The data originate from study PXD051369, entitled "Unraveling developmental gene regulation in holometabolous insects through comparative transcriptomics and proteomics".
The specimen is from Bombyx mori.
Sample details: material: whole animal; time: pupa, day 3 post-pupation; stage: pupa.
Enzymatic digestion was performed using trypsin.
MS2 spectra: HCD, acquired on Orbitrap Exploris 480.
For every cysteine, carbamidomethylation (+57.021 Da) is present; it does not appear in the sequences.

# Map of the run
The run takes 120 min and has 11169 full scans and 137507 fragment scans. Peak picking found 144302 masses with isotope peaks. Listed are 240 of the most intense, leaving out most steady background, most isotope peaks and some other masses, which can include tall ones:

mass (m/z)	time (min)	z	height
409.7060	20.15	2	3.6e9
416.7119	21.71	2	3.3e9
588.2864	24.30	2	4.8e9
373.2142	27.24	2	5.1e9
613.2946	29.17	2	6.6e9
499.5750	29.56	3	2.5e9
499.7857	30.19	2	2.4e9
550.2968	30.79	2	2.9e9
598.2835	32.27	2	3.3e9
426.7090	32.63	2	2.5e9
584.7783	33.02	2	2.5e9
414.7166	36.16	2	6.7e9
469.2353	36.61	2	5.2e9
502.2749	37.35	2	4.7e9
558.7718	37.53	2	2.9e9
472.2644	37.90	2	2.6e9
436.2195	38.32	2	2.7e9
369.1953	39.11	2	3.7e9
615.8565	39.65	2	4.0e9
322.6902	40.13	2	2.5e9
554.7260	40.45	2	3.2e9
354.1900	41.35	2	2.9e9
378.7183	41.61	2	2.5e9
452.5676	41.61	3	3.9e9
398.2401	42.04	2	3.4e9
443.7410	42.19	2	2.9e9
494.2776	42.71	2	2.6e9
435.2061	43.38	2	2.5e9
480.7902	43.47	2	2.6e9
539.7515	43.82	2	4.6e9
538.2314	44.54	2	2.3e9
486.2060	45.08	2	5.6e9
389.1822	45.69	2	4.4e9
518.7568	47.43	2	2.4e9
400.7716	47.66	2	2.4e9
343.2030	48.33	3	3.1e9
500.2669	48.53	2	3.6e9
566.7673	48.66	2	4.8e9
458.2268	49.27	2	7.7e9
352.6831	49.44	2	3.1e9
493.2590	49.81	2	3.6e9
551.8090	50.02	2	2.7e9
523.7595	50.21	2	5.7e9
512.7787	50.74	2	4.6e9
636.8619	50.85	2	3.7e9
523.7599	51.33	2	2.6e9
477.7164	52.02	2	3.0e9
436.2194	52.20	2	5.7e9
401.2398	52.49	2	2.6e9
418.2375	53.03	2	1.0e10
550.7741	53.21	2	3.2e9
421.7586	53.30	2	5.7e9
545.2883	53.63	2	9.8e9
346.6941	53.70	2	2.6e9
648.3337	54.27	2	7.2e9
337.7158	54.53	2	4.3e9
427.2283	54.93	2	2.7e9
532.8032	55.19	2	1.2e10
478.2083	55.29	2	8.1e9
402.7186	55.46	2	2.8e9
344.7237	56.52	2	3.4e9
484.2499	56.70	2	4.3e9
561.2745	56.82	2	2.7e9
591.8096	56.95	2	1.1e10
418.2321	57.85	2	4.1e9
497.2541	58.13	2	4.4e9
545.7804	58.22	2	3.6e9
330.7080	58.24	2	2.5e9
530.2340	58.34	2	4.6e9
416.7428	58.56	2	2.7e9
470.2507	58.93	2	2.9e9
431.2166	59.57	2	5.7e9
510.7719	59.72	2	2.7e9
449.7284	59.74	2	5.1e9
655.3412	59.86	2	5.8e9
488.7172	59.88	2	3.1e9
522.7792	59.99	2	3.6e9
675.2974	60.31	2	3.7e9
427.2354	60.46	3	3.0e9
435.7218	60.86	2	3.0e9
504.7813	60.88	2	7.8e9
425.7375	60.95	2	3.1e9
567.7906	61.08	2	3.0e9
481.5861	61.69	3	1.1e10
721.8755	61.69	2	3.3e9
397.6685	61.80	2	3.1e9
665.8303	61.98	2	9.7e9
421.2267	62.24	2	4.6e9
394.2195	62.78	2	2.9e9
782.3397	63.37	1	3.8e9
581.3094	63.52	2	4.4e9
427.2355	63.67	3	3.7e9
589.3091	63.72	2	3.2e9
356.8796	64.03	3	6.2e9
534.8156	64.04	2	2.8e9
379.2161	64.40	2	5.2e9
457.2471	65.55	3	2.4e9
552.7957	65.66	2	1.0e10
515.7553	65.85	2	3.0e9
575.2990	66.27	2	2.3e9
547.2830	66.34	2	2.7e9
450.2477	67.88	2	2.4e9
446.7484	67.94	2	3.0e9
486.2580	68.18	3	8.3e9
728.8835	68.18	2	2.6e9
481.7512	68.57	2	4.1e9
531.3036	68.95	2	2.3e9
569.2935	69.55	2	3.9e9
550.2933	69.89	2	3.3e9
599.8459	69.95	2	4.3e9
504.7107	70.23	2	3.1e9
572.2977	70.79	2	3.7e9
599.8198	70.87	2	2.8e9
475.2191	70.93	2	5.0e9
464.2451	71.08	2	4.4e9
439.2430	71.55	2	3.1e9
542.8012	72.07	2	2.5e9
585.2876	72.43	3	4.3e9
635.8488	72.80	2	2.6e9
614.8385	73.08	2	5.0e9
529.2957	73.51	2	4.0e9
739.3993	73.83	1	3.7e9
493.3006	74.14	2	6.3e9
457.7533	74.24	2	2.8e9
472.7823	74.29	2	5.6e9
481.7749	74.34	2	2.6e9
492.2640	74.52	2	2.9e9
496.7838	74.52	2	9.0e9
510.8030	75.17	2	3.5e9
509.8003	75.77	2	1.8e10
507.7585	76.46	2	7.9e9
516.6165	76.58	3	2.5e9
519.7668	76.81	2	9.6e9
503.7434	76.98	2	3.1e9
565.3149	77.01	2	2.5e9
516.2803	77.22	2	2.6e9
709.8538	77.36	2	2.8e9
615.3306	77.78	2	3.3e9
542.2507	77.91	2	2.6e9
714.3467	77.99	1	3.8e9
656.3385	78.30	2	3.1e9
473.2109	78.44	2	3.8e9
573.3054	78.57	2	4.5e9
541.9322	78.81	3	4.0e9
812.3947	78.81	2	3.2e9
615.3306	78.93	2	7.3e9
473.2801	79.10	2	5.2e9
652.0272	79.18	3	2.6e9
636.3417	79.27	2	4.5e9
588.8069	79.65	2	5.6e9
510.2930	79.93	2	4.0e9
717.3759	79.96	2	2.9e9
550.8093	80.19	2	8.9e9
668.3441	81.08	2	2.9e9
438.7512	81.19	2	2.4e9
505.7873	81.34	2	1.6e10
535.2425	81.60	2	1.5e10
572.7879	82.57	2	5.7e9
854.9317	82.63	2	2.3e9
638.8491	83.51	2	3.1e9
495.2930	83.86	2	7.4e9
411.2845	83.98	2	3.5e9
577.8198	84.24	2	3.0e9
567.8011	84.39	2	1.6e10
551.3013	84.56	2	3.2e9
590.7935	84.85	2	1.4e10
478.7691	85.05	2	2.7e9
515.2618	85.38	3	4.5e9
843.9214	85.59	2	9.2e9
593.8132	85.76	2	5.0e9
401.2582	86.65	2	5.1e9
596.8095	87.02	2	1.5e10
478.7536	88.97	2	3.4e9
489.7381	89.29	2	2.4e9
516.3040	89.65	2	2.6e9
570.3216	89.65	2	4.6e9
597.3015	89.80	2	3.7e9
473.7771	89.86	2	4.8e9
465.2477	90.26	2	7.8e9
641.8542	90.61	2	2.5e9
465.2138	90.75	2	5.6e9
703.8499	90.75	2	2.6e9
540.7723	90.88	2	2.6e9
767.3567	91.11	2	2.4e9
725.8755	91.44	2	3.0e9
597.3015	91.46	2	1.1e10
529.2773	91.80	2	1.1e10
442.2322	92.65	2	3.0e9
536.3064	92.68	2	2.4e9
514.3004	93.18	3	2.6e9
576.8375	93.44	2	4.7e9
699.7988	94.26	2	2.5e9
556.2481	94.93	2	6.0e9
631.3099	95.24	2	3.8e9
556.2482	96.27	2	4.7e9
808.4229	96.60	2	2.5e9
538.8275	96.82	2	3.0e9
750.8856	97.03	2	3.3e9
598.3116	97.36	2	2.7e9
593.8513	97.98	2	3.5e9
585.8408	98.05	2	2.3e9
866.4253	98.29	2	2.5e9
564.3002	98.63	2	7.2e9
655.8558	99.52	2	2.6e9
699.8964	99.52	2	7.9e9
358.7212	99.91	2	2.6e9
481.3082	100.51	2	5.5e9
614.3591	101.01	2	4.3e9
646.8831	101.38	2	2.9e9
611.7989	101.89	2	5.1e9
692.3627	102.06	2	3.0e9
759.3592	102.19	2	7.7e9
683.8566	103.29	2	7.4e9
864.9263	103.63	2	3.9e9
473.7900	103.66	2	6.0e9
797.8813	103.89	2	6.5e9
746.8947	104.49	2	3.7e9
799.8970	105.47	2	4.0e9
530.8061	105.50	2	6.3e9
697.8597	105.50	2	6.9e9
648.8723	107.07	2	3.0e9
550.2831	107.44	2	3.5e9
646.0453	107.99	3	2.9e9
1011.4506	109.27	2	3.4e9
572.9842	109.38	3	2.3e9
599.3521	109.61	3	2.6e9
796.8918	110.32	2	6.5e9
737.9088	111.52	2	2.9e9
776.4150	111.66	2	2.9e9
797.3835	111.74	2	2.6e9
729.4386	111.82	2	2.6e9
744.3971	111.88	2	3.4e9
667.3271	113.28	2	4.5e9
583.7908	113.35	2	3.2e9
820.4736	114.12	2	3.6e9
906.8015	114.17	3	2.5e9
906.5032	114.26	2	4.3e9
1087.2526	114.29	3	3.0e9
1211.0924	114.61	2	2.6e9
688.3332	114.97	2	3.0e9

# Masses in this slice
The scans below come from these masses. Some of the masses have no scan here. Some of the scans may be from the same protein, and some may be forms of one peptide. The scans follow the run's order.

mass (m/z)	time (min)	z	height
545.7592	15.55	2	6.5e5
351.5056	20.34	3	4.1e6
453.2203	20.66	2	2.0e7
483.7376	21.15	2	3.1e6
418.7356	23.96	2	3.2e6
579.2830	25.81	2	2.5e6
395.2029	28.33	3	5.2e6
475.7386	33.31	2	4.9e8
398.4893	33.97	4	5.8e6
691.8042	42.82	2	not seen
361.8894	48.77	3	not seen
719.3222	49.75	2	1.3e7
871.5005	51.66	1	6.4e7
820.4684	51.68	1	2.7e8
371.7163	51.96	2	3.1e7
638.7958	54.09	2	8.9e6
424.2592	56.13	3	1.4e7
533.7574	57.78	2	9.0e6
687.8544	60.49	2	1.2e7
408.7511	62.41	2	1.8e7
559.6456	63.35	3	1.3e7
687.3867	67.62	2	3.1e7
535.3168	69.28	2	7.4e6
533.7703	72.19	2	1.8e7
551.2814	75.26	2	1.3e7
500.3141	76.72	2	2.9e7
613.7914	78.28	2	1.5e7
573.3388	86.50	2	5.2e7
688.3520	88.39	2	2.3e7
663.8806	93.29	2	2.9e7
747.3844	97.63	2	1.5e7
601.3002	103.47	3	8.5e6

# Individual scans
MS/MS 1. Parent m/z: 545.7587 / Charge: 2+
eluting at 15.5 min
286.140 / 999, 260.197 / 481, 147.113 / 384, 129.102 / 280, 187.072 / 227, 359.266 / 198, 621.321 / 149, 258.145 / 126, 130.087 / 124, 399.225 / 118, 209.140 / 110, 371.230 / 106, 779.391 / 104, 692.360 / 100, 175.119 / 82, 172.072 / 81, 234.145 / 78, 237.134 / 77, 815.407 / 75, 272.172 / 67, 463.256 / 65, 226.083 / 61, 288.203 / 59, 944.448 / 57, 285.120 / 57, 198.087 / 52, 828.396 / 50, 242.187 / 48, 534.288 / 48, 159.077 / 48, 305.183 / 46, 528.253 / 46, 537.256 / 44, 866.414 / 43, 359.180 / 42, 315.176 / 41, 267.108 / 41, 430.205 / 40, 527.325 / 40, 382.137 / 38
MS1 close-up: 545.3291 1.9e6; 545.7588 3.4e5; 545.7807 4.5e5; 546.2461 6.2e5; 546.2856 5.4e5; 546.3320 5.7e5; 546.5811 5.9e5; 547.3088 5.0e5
Identified fragments: none made
Rank 1: none found

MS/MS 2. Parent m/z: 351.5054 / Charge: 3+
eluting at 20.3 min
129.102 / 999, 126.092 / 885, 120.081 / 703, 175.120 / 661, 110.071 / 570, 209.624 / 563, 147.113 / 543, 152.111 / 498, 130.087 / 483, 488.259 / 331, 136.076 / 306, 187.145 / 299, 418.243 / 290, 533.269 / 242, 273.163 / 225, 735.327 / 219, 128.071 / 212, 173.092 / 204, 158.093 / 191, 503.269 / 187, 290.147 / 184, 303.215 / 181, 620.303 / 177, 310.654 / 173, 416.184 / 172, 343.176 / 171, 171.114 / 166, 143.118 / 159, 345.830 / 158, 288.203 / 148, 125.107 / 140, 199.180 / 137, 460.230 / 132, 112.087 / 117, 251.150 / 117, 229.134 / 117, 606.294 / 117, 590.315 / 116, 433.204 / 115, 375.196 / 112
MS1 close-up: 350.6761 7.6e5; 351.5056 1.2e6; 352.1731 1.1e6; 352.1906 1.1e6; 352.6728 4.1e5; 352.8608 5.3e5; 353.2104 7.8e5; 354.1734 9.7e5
Identified fragments: none made
Rank 1: unassigned

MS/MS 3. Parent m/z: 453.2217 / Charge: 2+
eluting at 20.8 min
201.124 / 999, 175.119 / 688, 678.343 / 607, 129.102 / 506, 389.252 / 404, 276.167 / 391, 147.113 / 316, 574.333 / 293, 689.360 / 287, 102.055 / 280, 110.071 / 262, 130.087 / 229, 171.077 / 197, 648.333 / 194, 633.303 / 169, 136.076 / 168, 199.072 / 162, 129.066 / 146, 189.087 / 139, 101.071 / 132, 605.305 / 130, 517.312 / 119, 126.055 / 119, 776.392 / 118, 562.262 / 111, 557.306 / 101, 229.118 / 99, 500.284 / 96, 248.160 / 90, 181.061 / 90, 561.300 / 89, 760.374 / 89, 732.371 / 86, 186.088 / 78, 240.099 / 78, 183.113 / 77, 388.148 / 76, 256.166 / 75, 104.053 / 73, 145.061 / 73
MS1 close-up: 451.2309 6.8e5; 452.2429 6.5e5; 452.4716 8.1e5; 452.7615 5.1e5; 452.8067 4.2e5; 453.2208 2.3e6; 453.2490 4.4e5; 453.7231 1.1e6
Identified fragments: 175.119 y1, 561.300 y5, 648.333 y6, 776.392 y7, 240.099 b2-H2O, 102.055 a1, 101.071 imm(Q)
Rank 1: EQSSGLER
Probability: 0.85
Runners-up: other (0.15)
Source protein: Catenin alpha (A0A8R2QXJ2)

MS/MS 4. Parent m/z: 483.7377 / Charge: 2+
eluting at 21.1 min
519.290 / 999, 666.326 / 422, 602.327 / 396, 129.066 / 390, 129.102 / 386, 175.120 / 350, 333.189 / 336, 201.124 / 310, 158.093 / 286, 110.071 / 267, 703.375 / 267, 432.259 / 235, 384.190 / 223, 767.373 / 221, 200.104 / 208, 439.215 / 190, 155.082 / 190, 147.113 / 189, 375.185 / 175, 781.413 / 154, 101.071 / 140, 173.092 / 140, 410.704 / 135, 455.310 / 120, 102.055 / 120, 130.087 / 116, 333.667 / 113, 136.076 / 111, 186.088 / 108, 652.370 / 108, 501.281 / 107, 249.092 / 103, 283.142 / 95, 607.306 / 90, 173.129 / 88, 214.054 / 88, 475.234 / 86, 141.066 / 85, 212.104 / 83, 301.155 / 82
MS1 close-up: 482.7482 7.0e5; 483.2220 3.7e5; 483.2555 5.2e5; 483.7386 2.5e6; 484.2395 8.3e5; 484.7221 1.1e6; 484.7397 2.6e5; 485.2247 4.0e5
Identified fragments: 175.120 y1, 333.189 y3, 432.259 y4, 519.290 y5, 666.326 y6, 333.667 y6^2+, 767.373 y7, 384.190 y7^2+, 129.066 b2, 200.104 b3, 301.155 b4, 158.093 y1-NH3, 501.281 y5-H2O, 602.327 y6-CH4SO, 703.375 y7-CH4SO, 375.185 y7-H2O^2+, 410.704 y8-H2O^2+, 439.215 y9-H2O^2+, 283.142 b4-H2O, 101.071 a2, 155.082 internal-AT-H2O, 173.092 internal-AT, 249.092 internal-TM(ox)
Rank 1: AGATM(ox)SVSAR
Probability: 0.99
Source protein: Catenin alpha (A0A8R2QXJ2)

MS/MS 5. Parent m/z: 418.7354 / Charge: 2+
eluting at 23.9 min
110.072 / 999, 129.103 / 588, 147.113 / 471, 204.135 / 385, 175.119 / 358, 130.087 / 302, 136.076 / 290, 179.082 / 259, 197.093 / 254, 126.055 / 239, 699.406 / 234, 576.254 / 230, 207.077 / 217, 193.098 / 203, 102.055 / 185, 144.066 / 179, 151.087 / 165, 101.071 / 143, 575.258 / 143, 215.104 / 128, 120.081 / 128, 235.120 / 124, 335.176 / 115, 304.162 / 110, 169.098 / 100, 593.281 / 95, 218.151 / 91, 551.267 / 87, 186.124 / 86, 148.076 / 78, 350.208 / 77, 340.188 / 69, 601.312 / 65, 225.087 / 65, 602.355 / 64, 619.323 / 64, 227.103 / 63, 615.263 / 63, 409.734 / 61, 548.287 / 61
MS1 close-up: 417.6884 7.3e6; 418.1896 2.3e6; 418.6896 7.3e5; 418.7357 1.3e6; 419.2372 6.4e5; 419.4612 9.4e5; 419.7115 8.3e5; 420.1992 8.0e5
Identified fragments: 147.113 y1, 218.151 y2, 602.355 y6, 699.406 y7, 350.208 y7^2+, 235.120 b2, 548.287 b5, 619.323 b6, 129.103 y1-H2O, 130.087 y1-NH3, 601.312 b6-H2O, 409.734 parent-H2O^2+, 340.188 internal-PEL, 102.055 imm(E), 110.072 imm(H)
Rank 1: HPELAAAK
Probability: 0.99
Source protein: Catenin alpha (A0A8R2QXJ2)

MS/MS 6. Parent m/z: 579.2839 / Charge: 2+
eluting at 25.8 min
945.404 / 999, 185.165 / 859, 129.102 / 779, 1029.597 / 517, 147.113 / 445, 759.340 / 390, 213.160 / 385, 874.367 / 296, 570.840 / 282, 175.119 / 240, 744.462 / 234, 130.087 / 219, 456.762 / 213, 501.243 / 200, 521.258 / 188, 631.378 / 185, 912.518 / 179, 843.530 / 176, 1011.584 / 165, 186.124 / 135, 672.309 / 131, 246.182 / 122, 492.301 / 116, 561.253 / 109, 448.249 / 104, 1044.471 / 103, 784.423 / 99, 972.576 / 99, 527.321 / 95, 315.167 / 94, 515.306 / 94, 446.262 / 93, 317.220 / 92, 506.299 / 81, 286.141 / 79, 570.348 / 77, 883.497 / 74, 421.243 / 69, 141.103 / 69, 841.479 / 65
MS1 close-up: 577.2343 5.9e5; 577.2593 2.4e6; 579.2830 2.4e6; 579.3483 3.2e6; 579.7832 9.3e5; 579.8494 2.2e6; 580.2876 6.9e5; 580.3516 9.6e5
Identified fragments: 175.119 y1, 501.243 y4, 672.309 y6, 759.340 y7, 874.367 y8, 945.404 y9, 1044.471 y10, 213.160 b2, 185.165 a2, 286.141 internal-VAD
Rank 1: IVADSGNPNDR
Probability: 0.99
Source protein: Luciferin 4-monooxygenase (A0A8R2HPJ2)

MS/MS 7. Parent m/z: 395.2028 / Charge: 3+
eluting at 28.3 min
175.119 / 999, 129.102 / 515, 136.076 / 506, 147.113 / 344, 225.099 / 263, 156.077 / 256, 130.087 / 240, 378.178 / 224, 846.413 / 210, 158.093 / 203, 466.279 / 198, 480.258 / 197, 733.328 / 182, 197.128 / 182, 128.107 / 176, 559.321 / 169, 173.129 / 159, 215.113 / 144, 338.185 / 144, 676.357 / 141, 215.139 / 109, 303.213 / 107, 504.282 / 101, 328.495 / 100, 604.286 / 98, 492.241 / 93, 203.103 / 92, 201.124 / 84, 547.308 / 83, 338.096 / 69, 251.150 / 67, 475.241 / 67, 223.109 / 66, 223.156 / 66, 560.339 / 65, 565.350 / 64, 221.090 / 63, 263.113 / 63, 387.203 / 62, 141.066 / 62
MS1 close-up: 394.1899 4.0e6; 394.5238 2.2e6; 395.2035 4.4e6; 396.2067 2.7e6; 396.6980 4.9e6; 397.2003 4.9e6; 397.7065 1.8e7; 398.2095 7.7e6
Identified fragments: 175.119 y1, 475.241 y3, 604.286 y4, 733.328 y5, 492.241 y7^2+, 328.495 y7^3+, 201.124 b2, 338.185 b3, 846.413 b7, 158.093 y1-NH3, 173.129 a2, 136.076 imm(Y)
Rank 1: ISHLEEHYR
Probability: 0.90
Source protein: Epidermal growth factor receptor substrate 15-like 1 (A0A8R2R4L5)

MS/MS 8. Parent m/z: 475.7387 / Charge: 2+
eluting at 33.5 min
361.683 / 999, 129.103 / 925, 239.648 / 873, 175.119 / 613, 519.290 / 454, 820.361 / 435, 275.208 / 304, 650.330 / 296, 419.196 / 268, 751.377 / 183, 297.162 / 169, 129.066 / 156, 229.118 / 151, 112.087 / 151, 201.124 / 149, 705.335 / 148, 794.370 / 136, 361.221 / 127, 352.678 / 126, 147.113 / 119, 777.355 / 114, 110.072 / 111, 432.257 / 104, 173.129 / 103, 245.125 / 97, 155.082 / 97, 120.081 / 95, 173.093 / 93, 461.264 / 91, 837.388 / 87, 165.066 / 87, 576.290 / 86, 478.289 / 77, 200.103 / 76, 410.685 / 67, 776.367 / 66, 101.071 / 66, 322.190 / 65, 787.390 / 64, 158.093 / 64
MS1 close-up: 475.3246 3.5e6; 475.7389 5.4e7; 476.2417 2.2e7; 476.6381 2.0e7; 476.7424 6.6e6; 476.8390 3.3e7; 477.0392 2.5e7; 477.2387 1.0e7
Against scan 4, the neutral mass is about 16.00 Da lighter. The peaks in common include scan 4's b2, b3, y1, y4 and y5. Shifted by that mass: that scan's y6 to 650.330, y7 to 751.377.
Identified fragments: 175.119 y1, 432.257 y4, 519.290 y5, 650.330 y6, 751.377 y7, 129.066 b2, 200.103 b3, 776.367 b9, 158.093 y1-NH3, 101.071 a2, 419.196 internal-TMSV, 112.087 imm(R-NH3)
Rank 1: AGATMSVSAR
Probability: 0.99
Source protein: Catenin alpha (A0A8R2QXJ2)

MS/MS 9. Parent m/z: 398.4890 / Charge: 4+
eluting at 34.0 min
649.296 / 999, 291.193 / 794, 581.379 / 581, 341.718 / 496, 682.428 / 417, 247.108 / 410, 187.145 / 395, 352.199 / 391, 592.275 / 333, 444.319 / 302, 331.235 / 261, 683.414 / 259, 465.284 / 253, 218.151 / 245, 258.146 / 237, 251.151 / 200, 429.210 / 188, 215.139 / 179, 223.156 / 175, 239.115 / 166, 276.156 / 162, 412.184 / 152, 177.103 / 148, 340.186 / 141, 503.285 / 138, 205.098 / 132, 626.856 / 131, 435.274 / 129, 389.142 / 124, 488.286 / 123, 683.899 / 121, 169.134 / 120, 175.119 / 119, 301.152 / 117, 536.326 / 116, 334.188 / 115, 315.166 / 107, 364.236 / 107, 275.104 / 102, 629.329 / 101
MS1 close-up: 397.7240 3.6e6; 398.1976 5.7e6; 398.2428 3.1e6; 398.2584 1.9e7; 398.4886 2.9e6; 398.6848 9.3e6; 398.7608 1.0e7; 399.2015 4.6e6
Identified fragments: 175.119 y1, 629.329 y5, 315.166 y5^2+, 626.856 y10^2+, 488.286 y12^3+, 218.151 b4-NH3^2+
Rank 1: KPLIRPEKPEEVR
Probability: 0.90
Source protein: Catenin alpha (A0A8R2QXJ2)

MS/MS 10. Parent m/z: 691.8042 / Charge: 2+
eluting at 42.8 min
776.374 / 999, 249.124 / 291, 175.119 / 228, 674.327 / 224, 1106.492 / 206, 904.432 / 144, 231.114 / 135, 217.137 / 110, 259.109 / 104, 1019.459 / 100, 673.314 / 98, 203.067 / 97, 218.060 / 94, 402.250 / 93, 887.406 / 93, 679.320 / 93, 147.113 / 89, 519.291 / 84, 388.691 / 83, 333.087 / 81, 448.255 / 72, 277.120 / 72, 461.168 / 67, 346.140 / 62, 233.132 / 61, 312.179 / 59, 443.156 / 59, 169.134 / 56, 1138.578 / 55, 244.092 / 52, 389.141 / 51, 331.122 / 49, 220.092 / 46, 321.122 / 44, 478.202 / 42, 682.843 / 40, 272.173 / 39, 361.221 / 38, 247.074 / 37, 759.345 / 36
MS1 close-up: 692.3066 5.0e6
Identified fragments: 175.119 y1, 361.221 y3, 448.255 y4, 519.291 y5, 679.320 y6, 776.374 y7, 388.691 y7^2+, 904.432 y8, 1019.459 y9, 1106.492 y10, 277.120 b2, 759.345 y7-NH3, 887.406 y8-NH3, 259.109 b2-H2O, 346.140 b3-H2O, 461.168 b4-H2O, 249.124 a2, 203.067 internal-SD, 244.092 internal-DQ
Rank 1: EFSDQPCASSVR
Probability: 0.99
Source protein: Catenin alpha (A0A8R2QXJ2)

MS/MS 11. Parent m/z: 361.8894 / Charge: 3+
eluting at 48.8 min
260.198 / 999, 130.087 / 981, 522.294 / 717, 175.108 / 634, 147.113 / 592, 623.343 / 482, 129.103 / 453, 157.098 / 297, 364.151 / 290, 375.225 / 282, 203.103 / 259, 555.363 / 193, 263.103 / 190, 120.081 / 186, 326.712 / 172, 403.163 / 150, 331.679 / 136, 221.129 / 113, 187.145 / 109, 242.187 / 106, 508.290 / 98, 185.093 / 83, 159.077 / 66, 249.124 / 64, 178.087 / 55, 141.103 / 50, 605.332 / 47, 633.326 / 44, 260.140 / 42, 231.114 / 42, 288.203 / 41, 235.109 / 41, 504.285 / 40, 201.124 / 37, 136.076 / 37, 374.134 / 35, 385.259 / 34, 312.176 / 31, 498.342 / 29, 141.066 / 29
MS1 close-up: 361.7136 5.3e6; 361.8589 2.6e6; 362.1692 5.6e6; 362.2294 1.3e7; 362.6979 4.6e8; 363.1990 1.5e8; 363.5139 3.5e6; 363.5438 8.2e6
Identified fragments: 147.113 y1, 260.198 y2, 129.103 y1-H2O, 130.087 y1-NH3, 242.187 y2-H2O
Rank 1: AARPVEISLK
Probability: 0.60
Runners-up: other (0.40)
Source protein: protein O-GlcNAc transferase (A0A8R2AIZ8), if the peptide is right

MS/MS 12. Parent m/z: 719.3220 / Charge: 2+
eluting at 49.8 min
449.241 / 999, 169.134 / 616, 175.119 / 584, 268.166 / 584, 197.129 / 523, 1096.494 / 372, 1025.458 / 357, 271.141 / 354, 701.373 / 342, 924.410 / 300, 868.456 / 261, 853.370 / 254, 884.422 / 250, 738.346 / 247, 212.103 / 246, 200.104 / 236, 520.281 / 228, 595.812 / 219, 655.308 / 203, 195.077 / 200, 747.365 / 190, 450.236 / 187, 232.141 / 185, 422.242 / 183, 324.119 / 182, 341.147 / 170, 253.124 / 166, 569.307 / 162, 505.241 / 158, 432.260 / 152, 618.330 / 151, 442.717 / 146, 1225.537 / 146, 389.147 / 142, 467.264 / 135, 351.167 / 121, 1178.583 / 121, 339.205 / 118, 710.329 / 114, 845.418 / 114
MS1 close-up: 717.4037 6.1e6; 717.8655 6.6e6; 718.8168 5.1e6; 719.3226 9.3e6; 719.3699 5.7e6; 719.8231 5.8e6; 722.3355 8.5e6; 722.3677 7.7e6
Identified fragments: 175.119 y1, 738.346 y6, 853.370 y7, 924.410 y8, 1025.458 y9, 1096.494 y10, 1225.537 y11, 212.103 b2, 341.147 b3, 195.077 b2-NH3, 324.119 b3-NH3
Rank 1: NPEATADTFAEDR via the M+1 peak
Probability: 0.99
Source protein: Luciferin 4-monooxygenase (A0A8R2HPJ2)

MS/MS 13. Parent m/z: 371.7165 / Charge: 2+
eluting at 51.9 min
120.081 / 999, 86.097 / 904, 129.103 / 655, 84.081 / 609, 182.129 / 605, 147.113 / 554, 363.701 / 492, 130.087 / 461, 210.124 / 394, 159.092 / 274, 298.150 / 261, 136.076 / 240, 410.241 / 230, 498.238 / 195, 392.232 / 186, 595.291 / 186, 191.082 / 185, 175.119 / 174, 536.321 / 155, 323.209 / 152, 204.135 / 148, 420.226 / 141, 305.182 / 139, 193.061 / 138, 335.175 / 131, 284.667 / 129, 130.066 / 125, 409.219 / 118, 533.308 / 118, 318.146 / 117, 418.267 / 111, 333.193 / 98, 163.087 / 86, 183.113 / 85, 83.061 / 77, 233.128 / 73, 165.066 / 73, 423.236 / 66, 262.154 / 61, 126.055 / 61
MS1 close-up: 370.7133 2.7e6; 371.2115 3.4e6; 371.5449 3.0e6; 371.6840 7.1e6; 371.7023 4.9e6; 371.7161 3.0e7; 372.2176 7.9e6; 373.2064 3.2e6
Identified fragments: none made
Rank 1: no peptide assigned

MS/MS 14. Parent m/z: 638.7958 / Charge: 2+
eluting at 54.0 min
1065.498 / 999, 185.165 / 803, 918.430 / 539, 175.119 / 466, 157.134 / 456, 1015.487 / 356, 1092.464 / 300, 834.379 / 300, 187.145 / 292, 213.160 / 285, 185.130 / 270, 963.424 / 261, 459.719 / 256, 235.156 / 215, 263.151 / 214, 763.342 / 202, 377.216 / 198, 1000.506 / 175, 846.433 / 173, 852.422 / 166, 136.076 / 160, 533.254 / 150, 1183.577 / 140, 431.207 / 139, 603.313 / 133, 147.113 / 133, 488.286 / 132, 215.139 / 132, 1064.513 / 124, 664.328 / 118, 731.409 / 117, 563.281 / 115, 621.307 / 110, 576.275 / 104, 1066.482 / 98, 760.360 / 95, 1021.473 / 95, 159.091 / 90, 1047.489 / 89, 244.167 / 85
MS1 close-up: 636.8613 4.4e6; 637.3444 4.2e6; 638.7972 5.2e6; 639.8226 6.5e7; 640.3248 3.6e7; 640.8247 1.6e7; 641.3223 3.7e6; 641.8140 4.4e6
Identified fragments: 175.119 y1, 488.286 y4, 603.313 y5, 763.342 y6, 834.379 y7, 963.424 y8, 1092.464 y9, 185.130 b2, 157.134 a2
Rank 1: ALEEACDALER
Probability: 0.99
Source protein: Epidermal growth factor receptor substrate 15-like 1 (A0A8R2R4L5)

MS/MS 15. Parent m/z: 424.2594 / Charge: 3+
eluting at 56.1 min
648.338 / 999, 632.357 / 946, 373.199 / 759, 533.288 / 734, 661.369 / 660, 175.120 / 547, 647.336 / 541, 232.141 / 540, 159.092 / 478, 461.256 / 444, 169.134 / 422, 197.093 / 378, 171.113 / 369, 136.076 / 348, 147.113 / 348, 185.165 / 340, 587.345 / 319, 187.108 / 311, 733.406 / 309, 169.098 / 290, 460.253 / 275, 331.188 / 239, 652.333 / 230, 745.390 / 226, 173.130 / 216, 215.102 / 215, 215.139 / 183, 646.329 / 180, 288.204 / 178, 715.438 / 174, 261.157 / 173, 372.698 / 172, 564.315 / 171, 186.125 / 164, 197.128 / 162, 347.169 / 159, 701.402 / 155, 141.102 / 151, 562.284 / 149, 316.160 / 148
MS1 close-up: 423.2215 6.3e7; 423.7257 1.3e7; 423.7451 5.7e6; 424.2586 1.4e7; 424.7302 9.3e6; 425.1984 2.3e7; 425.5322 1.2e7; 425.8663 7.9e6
Identified fragments: 147.113 y1, 587.345 y5, 715.438 y6, 185.165 a2
Rank 1: VLETIKPTLEK
Probability: 0.60
Runners-up: other (0.40)
Source protein: VASt domain-containing protein (A0A8R1WJV3), if the peptide is right

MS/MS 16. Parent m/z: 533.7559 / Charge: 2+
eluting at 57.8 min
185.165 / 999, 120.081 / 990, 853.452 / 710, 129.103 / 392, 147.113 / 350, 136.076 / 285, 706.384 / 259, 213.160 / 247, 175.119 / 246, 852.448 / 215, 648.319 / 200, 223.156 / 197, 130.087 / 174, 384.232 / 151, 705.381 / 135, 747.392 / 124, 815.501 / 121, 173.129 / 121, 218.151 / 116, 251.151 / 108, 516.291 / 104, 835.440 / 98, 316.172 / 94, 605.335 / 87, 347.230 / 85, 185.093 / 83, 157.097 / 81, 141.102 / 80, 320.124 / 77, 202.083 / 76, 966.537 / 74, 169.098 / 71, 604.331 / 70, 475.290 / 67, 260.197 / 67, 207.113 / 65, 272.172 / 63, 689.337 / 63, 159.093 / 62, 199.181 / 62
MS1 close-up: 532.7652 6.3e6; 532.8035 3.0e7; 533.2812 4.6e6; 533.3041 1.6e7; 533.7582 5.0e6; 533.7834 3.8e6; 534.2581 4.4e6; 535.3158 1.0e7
Identified fragments: 147.113 y1, 260.197 y2, 648.319 y6, 747.392 y7, 320.124 b3, 129.103 y1-H2O, 130.087 y1-NH3, 120.081 imm(F)
Rank 1: DGFVSGDEIK
Probability: 0.80
Runners-up: other (0.20)
Source protein: Epidermal growth factor receptor substrate 15-like 1 (A0A8R2R4L5), if the peptide is right

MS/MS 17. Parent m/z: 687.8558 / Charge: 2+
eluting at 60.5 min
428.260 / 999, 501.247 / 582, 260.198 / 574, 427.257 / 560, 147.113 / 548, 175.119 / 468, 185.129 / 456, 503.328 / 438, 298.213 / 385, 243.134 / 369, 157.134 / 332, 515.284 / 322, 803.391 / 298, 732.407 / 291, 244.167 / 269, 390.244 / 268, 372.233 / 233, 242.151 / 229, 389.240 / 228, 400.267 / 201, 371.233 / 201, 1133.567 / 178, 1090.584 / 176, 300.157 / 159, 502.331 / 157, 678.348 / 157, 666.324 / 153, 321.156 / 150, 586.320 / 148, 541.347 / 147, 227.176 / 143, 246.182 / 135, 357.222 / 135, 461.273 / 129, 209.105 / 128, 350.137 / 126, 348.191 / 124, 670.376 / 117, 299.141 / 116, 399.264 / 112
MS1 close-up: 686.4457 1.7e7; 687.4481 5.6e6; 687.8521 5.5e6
Identified fragments: none made
Rank 1: no confident match

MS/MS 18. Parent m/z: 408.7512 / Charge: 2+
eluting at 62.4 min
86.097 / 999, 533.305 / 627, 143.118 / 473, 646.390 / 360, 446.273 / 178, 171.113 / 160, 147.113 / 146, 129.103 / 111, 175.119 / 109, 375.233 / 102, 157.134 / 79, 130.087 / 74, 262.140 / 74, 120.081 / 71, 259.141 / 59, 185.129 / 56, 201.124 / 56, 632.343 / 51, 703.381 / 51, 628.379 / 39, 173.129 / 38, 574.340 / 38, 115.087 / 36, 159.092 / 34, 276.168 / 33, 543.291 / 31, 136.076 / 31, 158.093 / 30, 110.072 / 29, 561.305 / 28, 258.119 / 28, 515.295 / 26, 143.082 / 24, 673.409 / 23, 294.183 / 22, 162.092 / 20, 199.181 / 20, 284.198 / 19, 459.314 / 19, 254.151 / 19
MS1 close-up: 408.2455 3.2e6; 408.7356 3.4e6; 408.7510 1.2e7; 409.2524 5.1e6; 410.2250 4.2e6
Identified fragments: 175.119 y1, 276.168 y2, 375.233 y3, 446.273 y4, 533.305 y5, 646.390 y6, 171.113 b2, 284.198 b3, 158.093 y1-NH3, 259.141 y2-NH3, 515.295 y5-H2O, 628.379 y6-H2O, 143.118 a2, 173.129 internal-LS-CO, 201.124 internal-LS, 86.097 imm(L/I)
Rank 1: GLLSAVTR
Probability: 0.99
Source protein: Catenin alpha (A0A8R2QXJ2)

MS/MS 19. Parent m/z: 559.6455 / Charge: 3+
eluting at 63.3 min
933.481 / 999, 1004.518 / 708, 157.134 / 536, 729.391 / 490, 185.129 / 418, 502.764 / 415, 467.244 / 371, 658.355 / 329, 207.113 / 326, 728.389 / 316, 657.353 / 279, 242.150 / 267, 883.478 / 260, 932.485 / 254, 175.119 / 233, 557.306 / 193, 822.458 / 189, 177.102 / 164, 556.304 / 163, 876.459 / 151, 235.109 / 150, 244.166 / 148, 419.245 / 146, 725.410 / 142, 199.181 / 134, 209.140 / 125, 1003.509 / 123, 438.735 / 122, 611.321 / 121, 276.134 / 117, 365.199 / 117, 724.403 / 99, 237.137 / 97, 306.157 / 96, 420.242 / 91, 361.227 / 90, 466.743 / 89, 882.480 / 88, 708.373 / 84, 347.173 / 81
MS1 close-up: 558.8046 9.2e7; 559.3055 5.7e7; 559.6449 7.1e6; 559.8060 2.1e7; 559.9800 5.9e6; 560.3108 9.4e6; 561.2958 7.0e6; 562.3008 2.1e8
Identified fragments: 175.119 y1, 725.410 y6, 822.458 y7, 237.137 b2, 708.373 y6-NH3, 209.140 a2
Rank 1: HVFLTSGLPQHTLAR
Probability: 0.90
Source protein: Epidermal growth factor receptor substrate 15-like 1 (A0A8R2R4L5)
Likely interfering peptide: IAGFATHLMR, charge 2, m/z 558.80; its peaks: 185.129 b2, 242.150 b3, 306.157 y2, 419.245 y3, 556.304 y4, 657.353 y5, 728.389 y6, 1003.509 y9

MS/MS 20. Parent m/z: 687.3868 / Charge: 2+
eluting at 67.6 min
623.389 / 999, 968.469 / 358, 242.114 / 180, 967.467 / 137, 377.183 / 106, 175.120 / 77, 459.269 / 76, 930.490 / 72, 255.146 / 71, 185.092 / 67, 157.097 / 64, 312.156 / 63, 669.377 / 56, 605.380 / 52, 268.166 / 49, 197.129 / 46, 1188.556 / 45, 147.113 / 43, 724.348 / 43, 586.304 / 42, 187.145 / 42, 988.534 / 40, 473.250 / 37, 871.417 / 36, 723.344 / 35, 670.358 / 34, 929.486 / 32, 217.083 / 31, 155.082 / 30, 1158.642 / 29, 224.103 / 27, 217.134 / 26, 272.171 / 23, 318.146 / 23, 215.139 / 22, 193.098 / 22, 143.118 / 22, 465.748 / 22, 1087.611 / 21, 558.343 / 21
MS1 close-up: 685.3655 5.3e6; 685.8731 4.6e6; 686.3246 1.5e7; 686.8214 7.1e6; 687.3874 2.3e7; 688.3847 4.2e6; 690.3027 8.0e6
Identified fragments: 147.113 y1, 988.534 y8, 1087.611 y9, 1158.642 y10, 215.139 b2, 197.129 b2-H2O, 268.166 b3-H2O, 967.467 b9-H2O, 968.469 b9-NH3, 187.145 a2
Rank 1: LTAVEQDLDKLK via the M+1 peak
Probability: 0.60
Runners-up: other (0.40)
Source protein: Catenin alpha (A0A8R2QXJ2), if the peptide is right

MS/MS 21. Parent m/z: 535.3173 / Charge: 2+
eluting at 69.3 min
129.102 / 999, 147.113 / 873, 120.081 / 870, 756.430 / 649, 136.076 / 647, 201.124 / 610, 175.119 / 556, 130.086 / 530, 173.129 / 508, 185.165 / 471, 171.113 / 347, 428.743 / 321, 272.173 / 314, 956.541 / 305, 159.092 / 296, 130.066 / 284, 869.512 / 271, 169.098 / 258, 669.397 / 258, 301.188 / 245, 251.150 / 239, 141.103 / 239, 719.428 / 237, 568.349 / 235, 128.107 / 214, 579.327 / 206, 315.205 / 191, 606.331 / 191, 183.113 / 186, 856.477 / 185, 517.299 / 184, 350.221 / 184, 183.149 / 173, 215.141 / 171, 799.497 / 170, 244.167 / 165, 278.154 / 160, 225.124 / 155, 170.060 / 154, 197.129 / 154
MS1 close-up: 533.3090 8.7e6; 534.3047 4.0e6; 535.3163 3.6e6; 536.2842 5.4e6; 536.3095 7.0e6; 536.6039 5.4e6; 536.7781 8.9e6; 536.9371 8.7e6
Identified fragments: 147.113 y1, 244.167 y2, 301.188 y3, 568.349 y6, 669.397 y7, 756.430 y8, 869.512 y9, 956.541 y10, 201.124 b2, 129.102 y1-H2O, 130.086 y1-NH3, 183.113 b2-H2O, 173.129 a2
Rank 1: LSLSTGPIGPK
Probability: 0.99
Source protein: VASt domain-containing protein (A0A8R1WJV3)

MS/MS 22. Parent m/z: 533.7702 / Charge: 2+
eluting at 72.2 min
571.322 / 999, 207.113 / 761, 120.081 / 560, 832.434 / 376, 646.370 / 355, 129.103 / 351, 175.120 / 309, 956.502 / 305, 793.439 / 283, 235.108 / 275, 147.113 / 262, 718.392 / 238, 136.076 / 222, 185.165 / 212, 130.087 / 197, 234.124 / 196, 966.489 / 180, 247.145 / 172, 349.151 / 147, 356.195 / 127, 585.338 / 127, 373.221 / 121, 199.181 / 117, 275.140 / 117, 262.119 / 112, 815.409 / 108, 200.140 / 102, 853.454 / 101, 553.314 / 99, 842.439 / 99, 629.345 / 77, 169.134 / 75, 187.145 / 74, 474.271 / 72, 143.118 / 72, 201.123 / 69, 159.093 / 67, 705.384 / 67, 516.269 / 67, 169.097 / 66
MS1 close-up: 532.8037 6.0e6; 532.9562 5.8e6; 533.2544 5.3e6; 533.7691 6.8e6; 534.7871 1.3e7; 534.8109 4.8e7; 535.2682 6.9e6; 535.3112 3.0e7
Identified fragments: 175.120 y1, 373.221 y3, 474.271 y4, 571.322 y5, 718.392 y6, 832.434 y7, 235.108 b2, 349.151 b3, 356.195 y3-NH3, 553.314 y5-H2O, 815.409 y7-NH3, 207.113 a2, 234.124 internal-FN-CO, 262.119 internal-FN, 120.081 imm(F)
Rank 1: SFNFPTPTR
Probability: 0.99
Source protein: Luciferin 4-monooxygenase (A0A8R2HPJ2)

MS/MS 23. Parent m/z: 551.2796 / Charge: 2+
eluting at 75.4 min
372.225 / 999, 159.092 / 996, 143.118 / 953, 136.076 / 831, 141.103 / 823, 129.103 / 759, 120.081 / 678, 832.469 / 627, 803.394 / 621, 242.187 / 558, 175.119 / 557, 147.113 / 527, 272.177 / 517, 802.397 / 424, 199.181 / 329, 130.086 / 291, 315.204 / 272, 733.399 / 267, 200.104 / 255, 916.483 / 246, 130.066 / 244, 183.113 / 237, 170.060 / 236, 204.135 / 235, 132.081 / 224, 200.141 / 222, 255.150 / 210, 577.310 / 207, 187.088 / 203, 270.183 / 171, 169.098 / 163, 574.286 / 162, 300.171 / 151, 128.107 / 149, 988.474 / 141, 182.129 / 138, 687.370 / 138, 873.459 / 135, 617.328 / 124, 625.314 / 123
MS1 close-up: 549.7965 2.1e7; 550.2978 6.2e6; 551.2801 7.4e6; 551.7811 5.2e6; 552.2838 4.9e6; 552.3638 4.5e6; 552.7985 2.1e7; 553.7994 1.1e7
Identified fragments: 147.113 y1, 204.135 y2, 372.225 y4, 574.286 y6, 687.370 y7, 802.397 y8, 988.474 y9, 300.171 b2, 129.103 y1-H2O, 130.086 y1-NH3, 272.177 a2, 159.092 imm(W)
Rank 1: IWDLSDPAGK
Probability: 0.90
Source protein: Epidermal growth factor receptor substrate 15-like 1 (A0A8R2R4L5)

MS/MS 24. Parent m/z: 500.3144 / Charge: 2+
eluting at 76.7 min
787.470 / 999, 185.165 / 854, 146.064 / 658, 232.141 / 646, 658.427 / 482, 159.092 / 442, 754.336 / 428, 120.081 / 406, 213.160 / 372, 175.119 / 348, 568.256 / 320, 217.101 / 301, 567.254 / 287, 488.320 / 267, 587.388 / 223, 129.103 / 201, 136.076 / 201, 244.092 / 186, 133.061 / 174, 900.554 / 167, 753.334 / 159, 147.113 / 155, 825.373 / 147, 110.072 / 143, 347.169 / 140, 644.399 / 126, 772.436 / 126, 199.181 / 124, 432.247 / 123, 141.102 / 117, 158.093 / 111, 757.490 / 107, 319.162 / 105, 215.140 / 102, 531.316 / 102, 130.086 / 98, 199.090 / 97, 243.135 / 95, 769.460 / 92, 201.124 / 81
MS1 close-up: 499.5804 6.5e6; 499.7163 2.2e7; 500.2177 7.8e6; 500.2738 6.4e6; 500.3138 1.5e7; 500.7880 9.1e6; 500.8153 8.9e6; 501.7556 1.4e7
Identified fragments: 175.119 y1, 488.320 y4, 587.388 y5, 658.427 y6, 787.470 y7, 900.554 y8, 213.160 b2, 158.093 y1-NH3, 769.460 y7-H2O, 185.165 a2
Rank 1: VLEAVTVLR
Probability: 0.99
Source protein: Catenin alpha (A0A8R2QXJ2)

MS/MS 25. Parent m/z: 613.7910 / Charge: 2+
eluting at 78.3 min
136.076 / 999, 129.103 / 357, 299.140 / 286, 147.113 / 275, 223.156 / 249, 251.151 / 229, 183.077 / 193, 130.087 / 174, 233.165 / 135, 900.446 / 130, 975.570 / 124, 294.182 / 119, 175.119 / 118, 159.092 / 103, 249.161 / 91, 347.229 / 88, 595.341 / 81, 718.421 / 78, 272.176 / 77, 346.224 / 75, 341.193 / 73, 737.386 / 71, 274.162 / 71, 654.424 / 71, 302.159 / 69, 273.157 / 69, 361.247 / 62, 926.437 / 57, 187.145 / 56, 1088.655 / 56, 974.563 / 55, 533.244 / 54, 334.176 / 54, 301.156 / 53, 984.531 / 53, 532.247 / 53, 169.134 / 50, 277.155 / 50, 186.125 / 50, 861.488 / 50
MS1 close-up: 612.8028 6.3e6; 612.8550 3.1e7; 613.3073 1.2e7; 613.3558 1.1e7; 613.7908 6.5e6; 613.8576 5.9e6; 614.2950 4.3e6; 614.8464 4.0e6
Identified fragments: 147.113 y1, 361.247 y3, 737.386 y6, 900.446 y7, 129.103 y1-H2O, 130.087 y1-NH3, 299.140 a2, 136.076 imm(Y)
Rank 1: YYYNFDTLK
Probability: 0.99
Source protein: Wnt inhibitory factor 1 (692919, A0A8R2QSE0)

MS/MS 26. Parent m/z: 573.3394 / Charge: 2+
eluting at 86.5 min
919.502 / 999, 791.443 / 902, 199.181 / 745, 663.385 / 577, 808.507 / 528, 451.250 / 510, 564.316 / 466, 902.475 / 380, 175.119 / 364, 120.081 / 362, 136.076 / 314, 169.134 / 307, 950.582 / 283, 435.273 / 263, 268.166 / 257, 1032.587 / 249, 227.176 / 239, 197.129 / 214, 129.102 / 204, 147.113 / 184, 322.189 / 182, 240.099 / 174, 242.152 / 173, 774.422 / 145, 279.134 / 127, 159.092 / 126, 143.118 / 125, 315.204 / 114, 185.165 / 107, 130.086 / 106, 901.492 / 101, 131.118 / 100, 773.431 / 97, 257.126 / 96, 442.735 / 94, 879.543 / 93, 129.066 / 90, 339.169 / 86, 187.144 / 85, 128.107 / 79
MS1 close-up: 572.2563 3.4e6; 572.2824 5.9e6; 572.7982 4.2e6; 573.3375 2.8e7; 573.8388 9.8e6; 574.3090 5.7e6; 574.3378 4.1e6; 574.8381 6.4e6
Identified fragments: 175.119 y1, 322.189 y2, 435.273 y3, 564.316 y4, 663.385 y5, 791.443 y6, 919.502 y7, 1032.587 y8, 227.176 b2, 773.431 y6-H2O, 774.422 y6-NH3, 901.492 y7-H2O, 902.475 y7-NH3, 451.250 y7-H2O^2+, 199.181 a2, 242.152 internal-LQ, 257.126 internal-QQ, 120.081 imm(F)
Rank 1: ILQQVELFR
Probability: 0.99
Source protein: Catenin alpha (A0A8R2QXJ2)

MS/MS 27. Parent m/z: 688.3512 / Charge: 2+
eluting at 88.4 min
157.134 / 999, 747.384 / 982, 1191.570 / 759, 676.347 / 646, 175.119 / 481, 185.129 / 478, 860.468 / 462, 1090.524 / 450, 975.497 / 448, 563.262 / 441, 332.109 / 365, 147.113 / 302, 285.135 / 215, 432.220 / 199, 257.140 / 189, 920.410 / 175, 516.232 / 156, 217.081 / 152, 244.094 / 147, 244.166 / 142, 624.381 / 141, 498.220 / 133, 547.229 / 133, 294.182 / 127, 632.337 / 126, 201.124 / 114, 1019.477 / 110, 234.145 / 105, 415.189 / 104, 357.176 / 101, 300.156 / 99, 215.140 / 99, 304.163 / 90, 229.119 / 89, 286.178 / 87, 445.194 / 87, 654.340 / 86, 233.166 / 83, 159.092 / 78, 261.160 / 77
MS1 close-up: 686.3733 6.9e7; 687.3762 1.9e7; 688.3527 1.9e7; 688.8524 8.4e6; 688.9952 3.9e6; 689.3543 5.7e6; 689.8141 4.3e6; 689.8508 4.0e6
Identified fragments: 175.119 y1, 304.163 y2, 432.220 y3, 563.262 y4, 676.347 y5, 747.384 y6, 860.468 y7, 975.497 y8, 1090.524 y9, 1191.570 y10, 185.129 b2, 286.178 b3, 516.232 b5, 498.220 b5-H2O, 157.134 a2, 201.124 internal-DL-CO, 215.140 internal-LT, 217.081 internal-TD, 229.119 internal-DL, 300.156 internal-DLA, 332.109 internal-TDD, 445.194 internal-LTDD
Rank 1: ALTDDLALMQER
Probability: 0.99
Source protein: Epidermal growth factor receptor substrate 15-like 1 (A0A8R2R4L5)

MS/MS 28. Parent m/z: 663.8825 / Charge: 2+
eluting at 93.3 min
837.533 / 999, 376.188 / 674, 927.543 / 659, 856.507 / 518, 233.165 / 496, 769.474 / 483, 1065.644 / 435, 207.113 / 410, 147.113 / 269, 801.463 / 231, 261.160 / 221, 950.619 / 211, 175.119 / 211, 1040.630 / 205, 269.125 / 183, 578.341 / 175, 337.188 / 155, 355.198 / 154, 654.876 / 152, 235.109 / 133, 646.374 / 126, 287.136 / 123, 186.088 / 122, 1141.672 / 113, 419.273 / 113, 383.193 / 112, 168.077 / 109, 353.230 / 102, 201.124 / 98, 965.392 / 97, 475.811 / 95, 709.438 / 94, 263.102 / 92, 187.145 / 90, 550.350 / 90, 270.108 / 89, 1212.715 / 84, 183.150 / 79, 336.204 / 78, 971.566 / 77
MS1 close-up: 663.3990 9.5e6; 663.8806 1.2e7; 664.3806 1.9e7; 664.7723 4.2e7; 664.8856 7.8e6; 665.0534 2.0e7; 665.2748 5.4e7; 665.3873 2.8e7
Identified fragments: 175.119 y1, 769.474 y6, 856.507 y7, 927.543 y8, 1040.630 y9, 1141.672 y10, 186.088 b2, 287.136 b3, 168.077 b2-H2O, 269.125 b3-H2O, 270.108 b3-NH3, 383.193 b4-NH3, 654.876 parent-H2O^2+
Rank 1: QGTIASPIVVWR
Probability: 0.99
Source protein: Catenin alpha (A0A8R2QXJ2)

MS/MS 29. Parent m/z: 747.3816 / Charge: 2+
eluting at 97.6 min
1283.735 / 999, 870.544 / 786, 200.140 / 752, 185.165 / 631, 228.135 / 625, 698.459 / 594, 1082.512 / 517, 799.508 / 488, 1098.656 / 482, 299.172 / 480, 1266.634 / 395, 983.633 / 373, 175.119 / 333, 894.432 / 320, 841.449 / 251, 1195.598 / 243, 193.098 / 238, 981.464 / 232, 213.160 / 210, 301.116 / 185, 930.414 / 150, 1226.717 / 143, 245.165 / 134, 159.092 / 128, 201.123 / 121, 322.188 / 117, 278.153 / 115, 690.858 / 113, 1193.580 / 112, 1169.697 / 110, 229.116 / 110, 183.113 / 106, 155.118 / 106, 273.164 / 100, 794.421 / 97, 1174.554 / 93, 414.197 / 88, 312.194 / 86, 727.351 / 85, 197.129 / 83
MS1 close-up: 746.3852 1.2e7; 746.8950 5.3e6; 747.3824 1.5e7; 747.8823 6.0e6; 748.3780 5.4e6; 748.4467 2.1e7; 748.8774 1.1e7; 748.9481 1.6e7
Identified fragments: 175.119 y1, 894.432 y6, 981.464 y7, 1082.512 y8, 1195.598 y9, 1266.634 y10, 228.135 b2, 299.172 b3, 200.140 a2, 159.092 imm(W)
Rank 1: NIAITSPYLWCR
Probability: 0.95
Source protein: Luciferin 4-monooxygenase (A0A8R2HPJ2)

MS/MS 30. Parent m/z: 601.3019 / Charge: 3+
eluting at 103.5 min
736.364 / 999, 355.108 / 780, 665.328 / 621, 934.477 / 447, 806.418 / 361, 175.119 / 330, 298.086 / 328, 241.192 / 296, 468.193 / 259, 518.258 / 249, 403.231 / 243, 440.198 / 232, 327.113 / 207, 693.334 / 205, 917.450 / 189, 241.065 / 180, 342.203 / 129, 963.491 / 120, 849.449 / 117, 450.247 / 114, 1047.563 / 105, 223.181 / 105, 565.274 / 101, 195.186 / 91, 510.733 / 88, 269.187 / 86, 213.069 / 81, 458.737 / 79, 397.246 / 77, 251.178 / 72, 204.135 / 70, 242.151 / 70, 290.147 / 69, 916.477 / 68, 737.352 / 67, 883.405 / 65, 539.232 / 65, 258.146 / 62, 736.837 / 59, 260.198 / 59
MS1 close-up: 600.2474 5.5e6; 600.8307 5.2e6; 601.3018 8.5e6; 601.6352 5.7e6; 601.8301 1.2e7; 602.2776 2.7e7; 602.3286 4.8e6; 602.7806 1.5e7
Identified fragments: 204.135 y2, 883.405 y8, 510.733 y9^2+, 258.146 y3-NH3, 736.364 y13-H2O^2+, 736.837 y13-NH3^2+
Rank 1: QALQDLLHEYMANAGK
Probability: 0.60
Runners-up: other (0.40)
Source protein: Catenin alpha (A0A8R2QXJ2), if the peptide is right

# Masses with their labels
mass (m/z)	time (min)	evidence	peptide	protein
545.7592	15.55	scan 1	unknown	-
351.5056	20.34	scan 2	unknown	-
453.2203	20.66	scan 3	EQSSGLER	Catenin alpha (A0A8R2QXJ2)
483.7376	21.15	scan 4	AGATM(ox)SVSAR	Catenin alpha (A0A8R2QXJ2)
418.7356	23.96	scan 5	HPELAAAK	Catenin alpha (A0A8R2QXJ2)
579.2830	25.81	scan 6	IVADSGNPNDR	Luciferin 4-monooxygenase (A0A8R2HPJ2)
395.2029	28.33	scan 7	ISHLEEHYR	Epidermal growth factor receptor substrate 15-like 1 (A0A8R2R4L5)
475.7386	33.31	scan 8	AGATMSVSAR	Catenin alpha (A0A8R2QXJ2)
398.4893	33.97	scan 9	KPLIRPEKPEEVR	Catenin alpha (A0A8R2QXJ2)
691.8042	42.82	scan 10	EFSDQPCASSVR	Catenin alpha (A0A8R2QXJ2)
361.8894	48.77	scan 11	AARPVEISLK (uncertain)	protein O-GlcNAc transferase (A0A8R2AIZ8), if the peptide is right
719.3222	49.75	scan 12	NPEATADTFAEDR via the M+1 peak	Luciferin 4-monooxygenase (A0A8R2HPJ2)
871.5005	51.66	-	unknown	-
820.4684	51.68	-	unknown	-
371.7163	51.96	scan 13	unknown	-
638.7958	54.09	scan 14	ALEEACDALER	Epidermal growth factor receptor substrate 15-like 1 (A0A8R2R4L5)
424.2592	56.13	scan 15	VLETIKPTLEK (uncertain)	VASt domain-containing protein (A0A8R1WJV3), if the peptide is right
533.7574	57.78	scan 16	DGFVSGDEIK (uncertain)	Epidermal growth factor receptor substrate 15-like 1 (A0A8R2R4L5), if the peptide is right
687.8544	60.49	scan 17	unknown	-
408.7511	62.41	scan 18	GLLSAVTR	Catenin alpha (A0A8R2QXJ2)
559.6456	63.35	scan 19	HVFLTSGLPQHTLAR	Epidermal growth factor receptor substrate 15-like 1 (A0A8R2R4L5)
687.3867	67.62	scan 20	LTAVEQDLDKLK via the M+1 peak (uncertain)	Catenin alpha (A0A8R2QXJ2), if the peptide is right
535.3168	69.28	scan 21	LSLSTGPIGPK	VASt domain-containing protein (A0A8R1WJV3)
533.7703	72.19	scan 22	SFNFPTPTR	Luciferin 4-monooxygenase (A0A8R2HPJ2)
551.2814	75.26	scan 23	IWDLSDPAGK	Epidermal growth factor receptor substrate 15-like 1 (A0A8R2R4L5)
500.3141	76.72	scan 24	VLEAVTVLR	Catenin alpha (A0A8R2QXJ2)
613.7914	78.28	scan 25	YYYNFDTLK	Wnt inhibitory factor 1 (A0A8R2QSE0)
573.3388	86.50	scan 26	ILQQVELFR	Catenin alpha (A0A8R2QXJ2)
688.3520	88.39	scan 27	ALTDDLALMQER	Epidermal growth factor receptor substrate 15-like 1 (A0A8R2R4L5)
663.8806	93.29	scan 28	QGTIASPIVVWR	Catenin alpha (A0A8R2QXJ2)
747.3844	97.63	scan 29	NIAITSPYLWCR	Luciferin 4-monooxygenase (A0A8R2HPJ2)
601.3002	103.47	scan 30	QALQDLLHEYMANAGK (uncertain)	Catenin alpha (A0A8R2QXJ2), if the peptide is right

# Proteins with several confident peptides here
- Scans 3, 4, 5, 8, 9, 10, 18, 24, 26 and 28: 9 peptides of Catenin alpha (A0A8R2QXJ2). These scans cover residues 105-126, 135-142, 236-243, 364-371, 577-585, 699-707, 861-872 and 879-891 of its 919 residues. Scans 20 and 30 may belong here too.
- Scans 6, 12, 22 and 29: 4 peptides of Luciferin 4-monooxygenase (A0A8R2HPJ2). These scans cover residues 22-32, 220-240 and 409-421 of its 550 residues.
- Scans 7, 14, 19, 23 and 27: 5 peptides of Epidermal growth factor receptor substrate 15-like 1 (A0A8R2R4L5). These scans cover residues 71-80, 348-362, 527-538 and 560-579 of its 972 residues. Scan 16 may belong here too.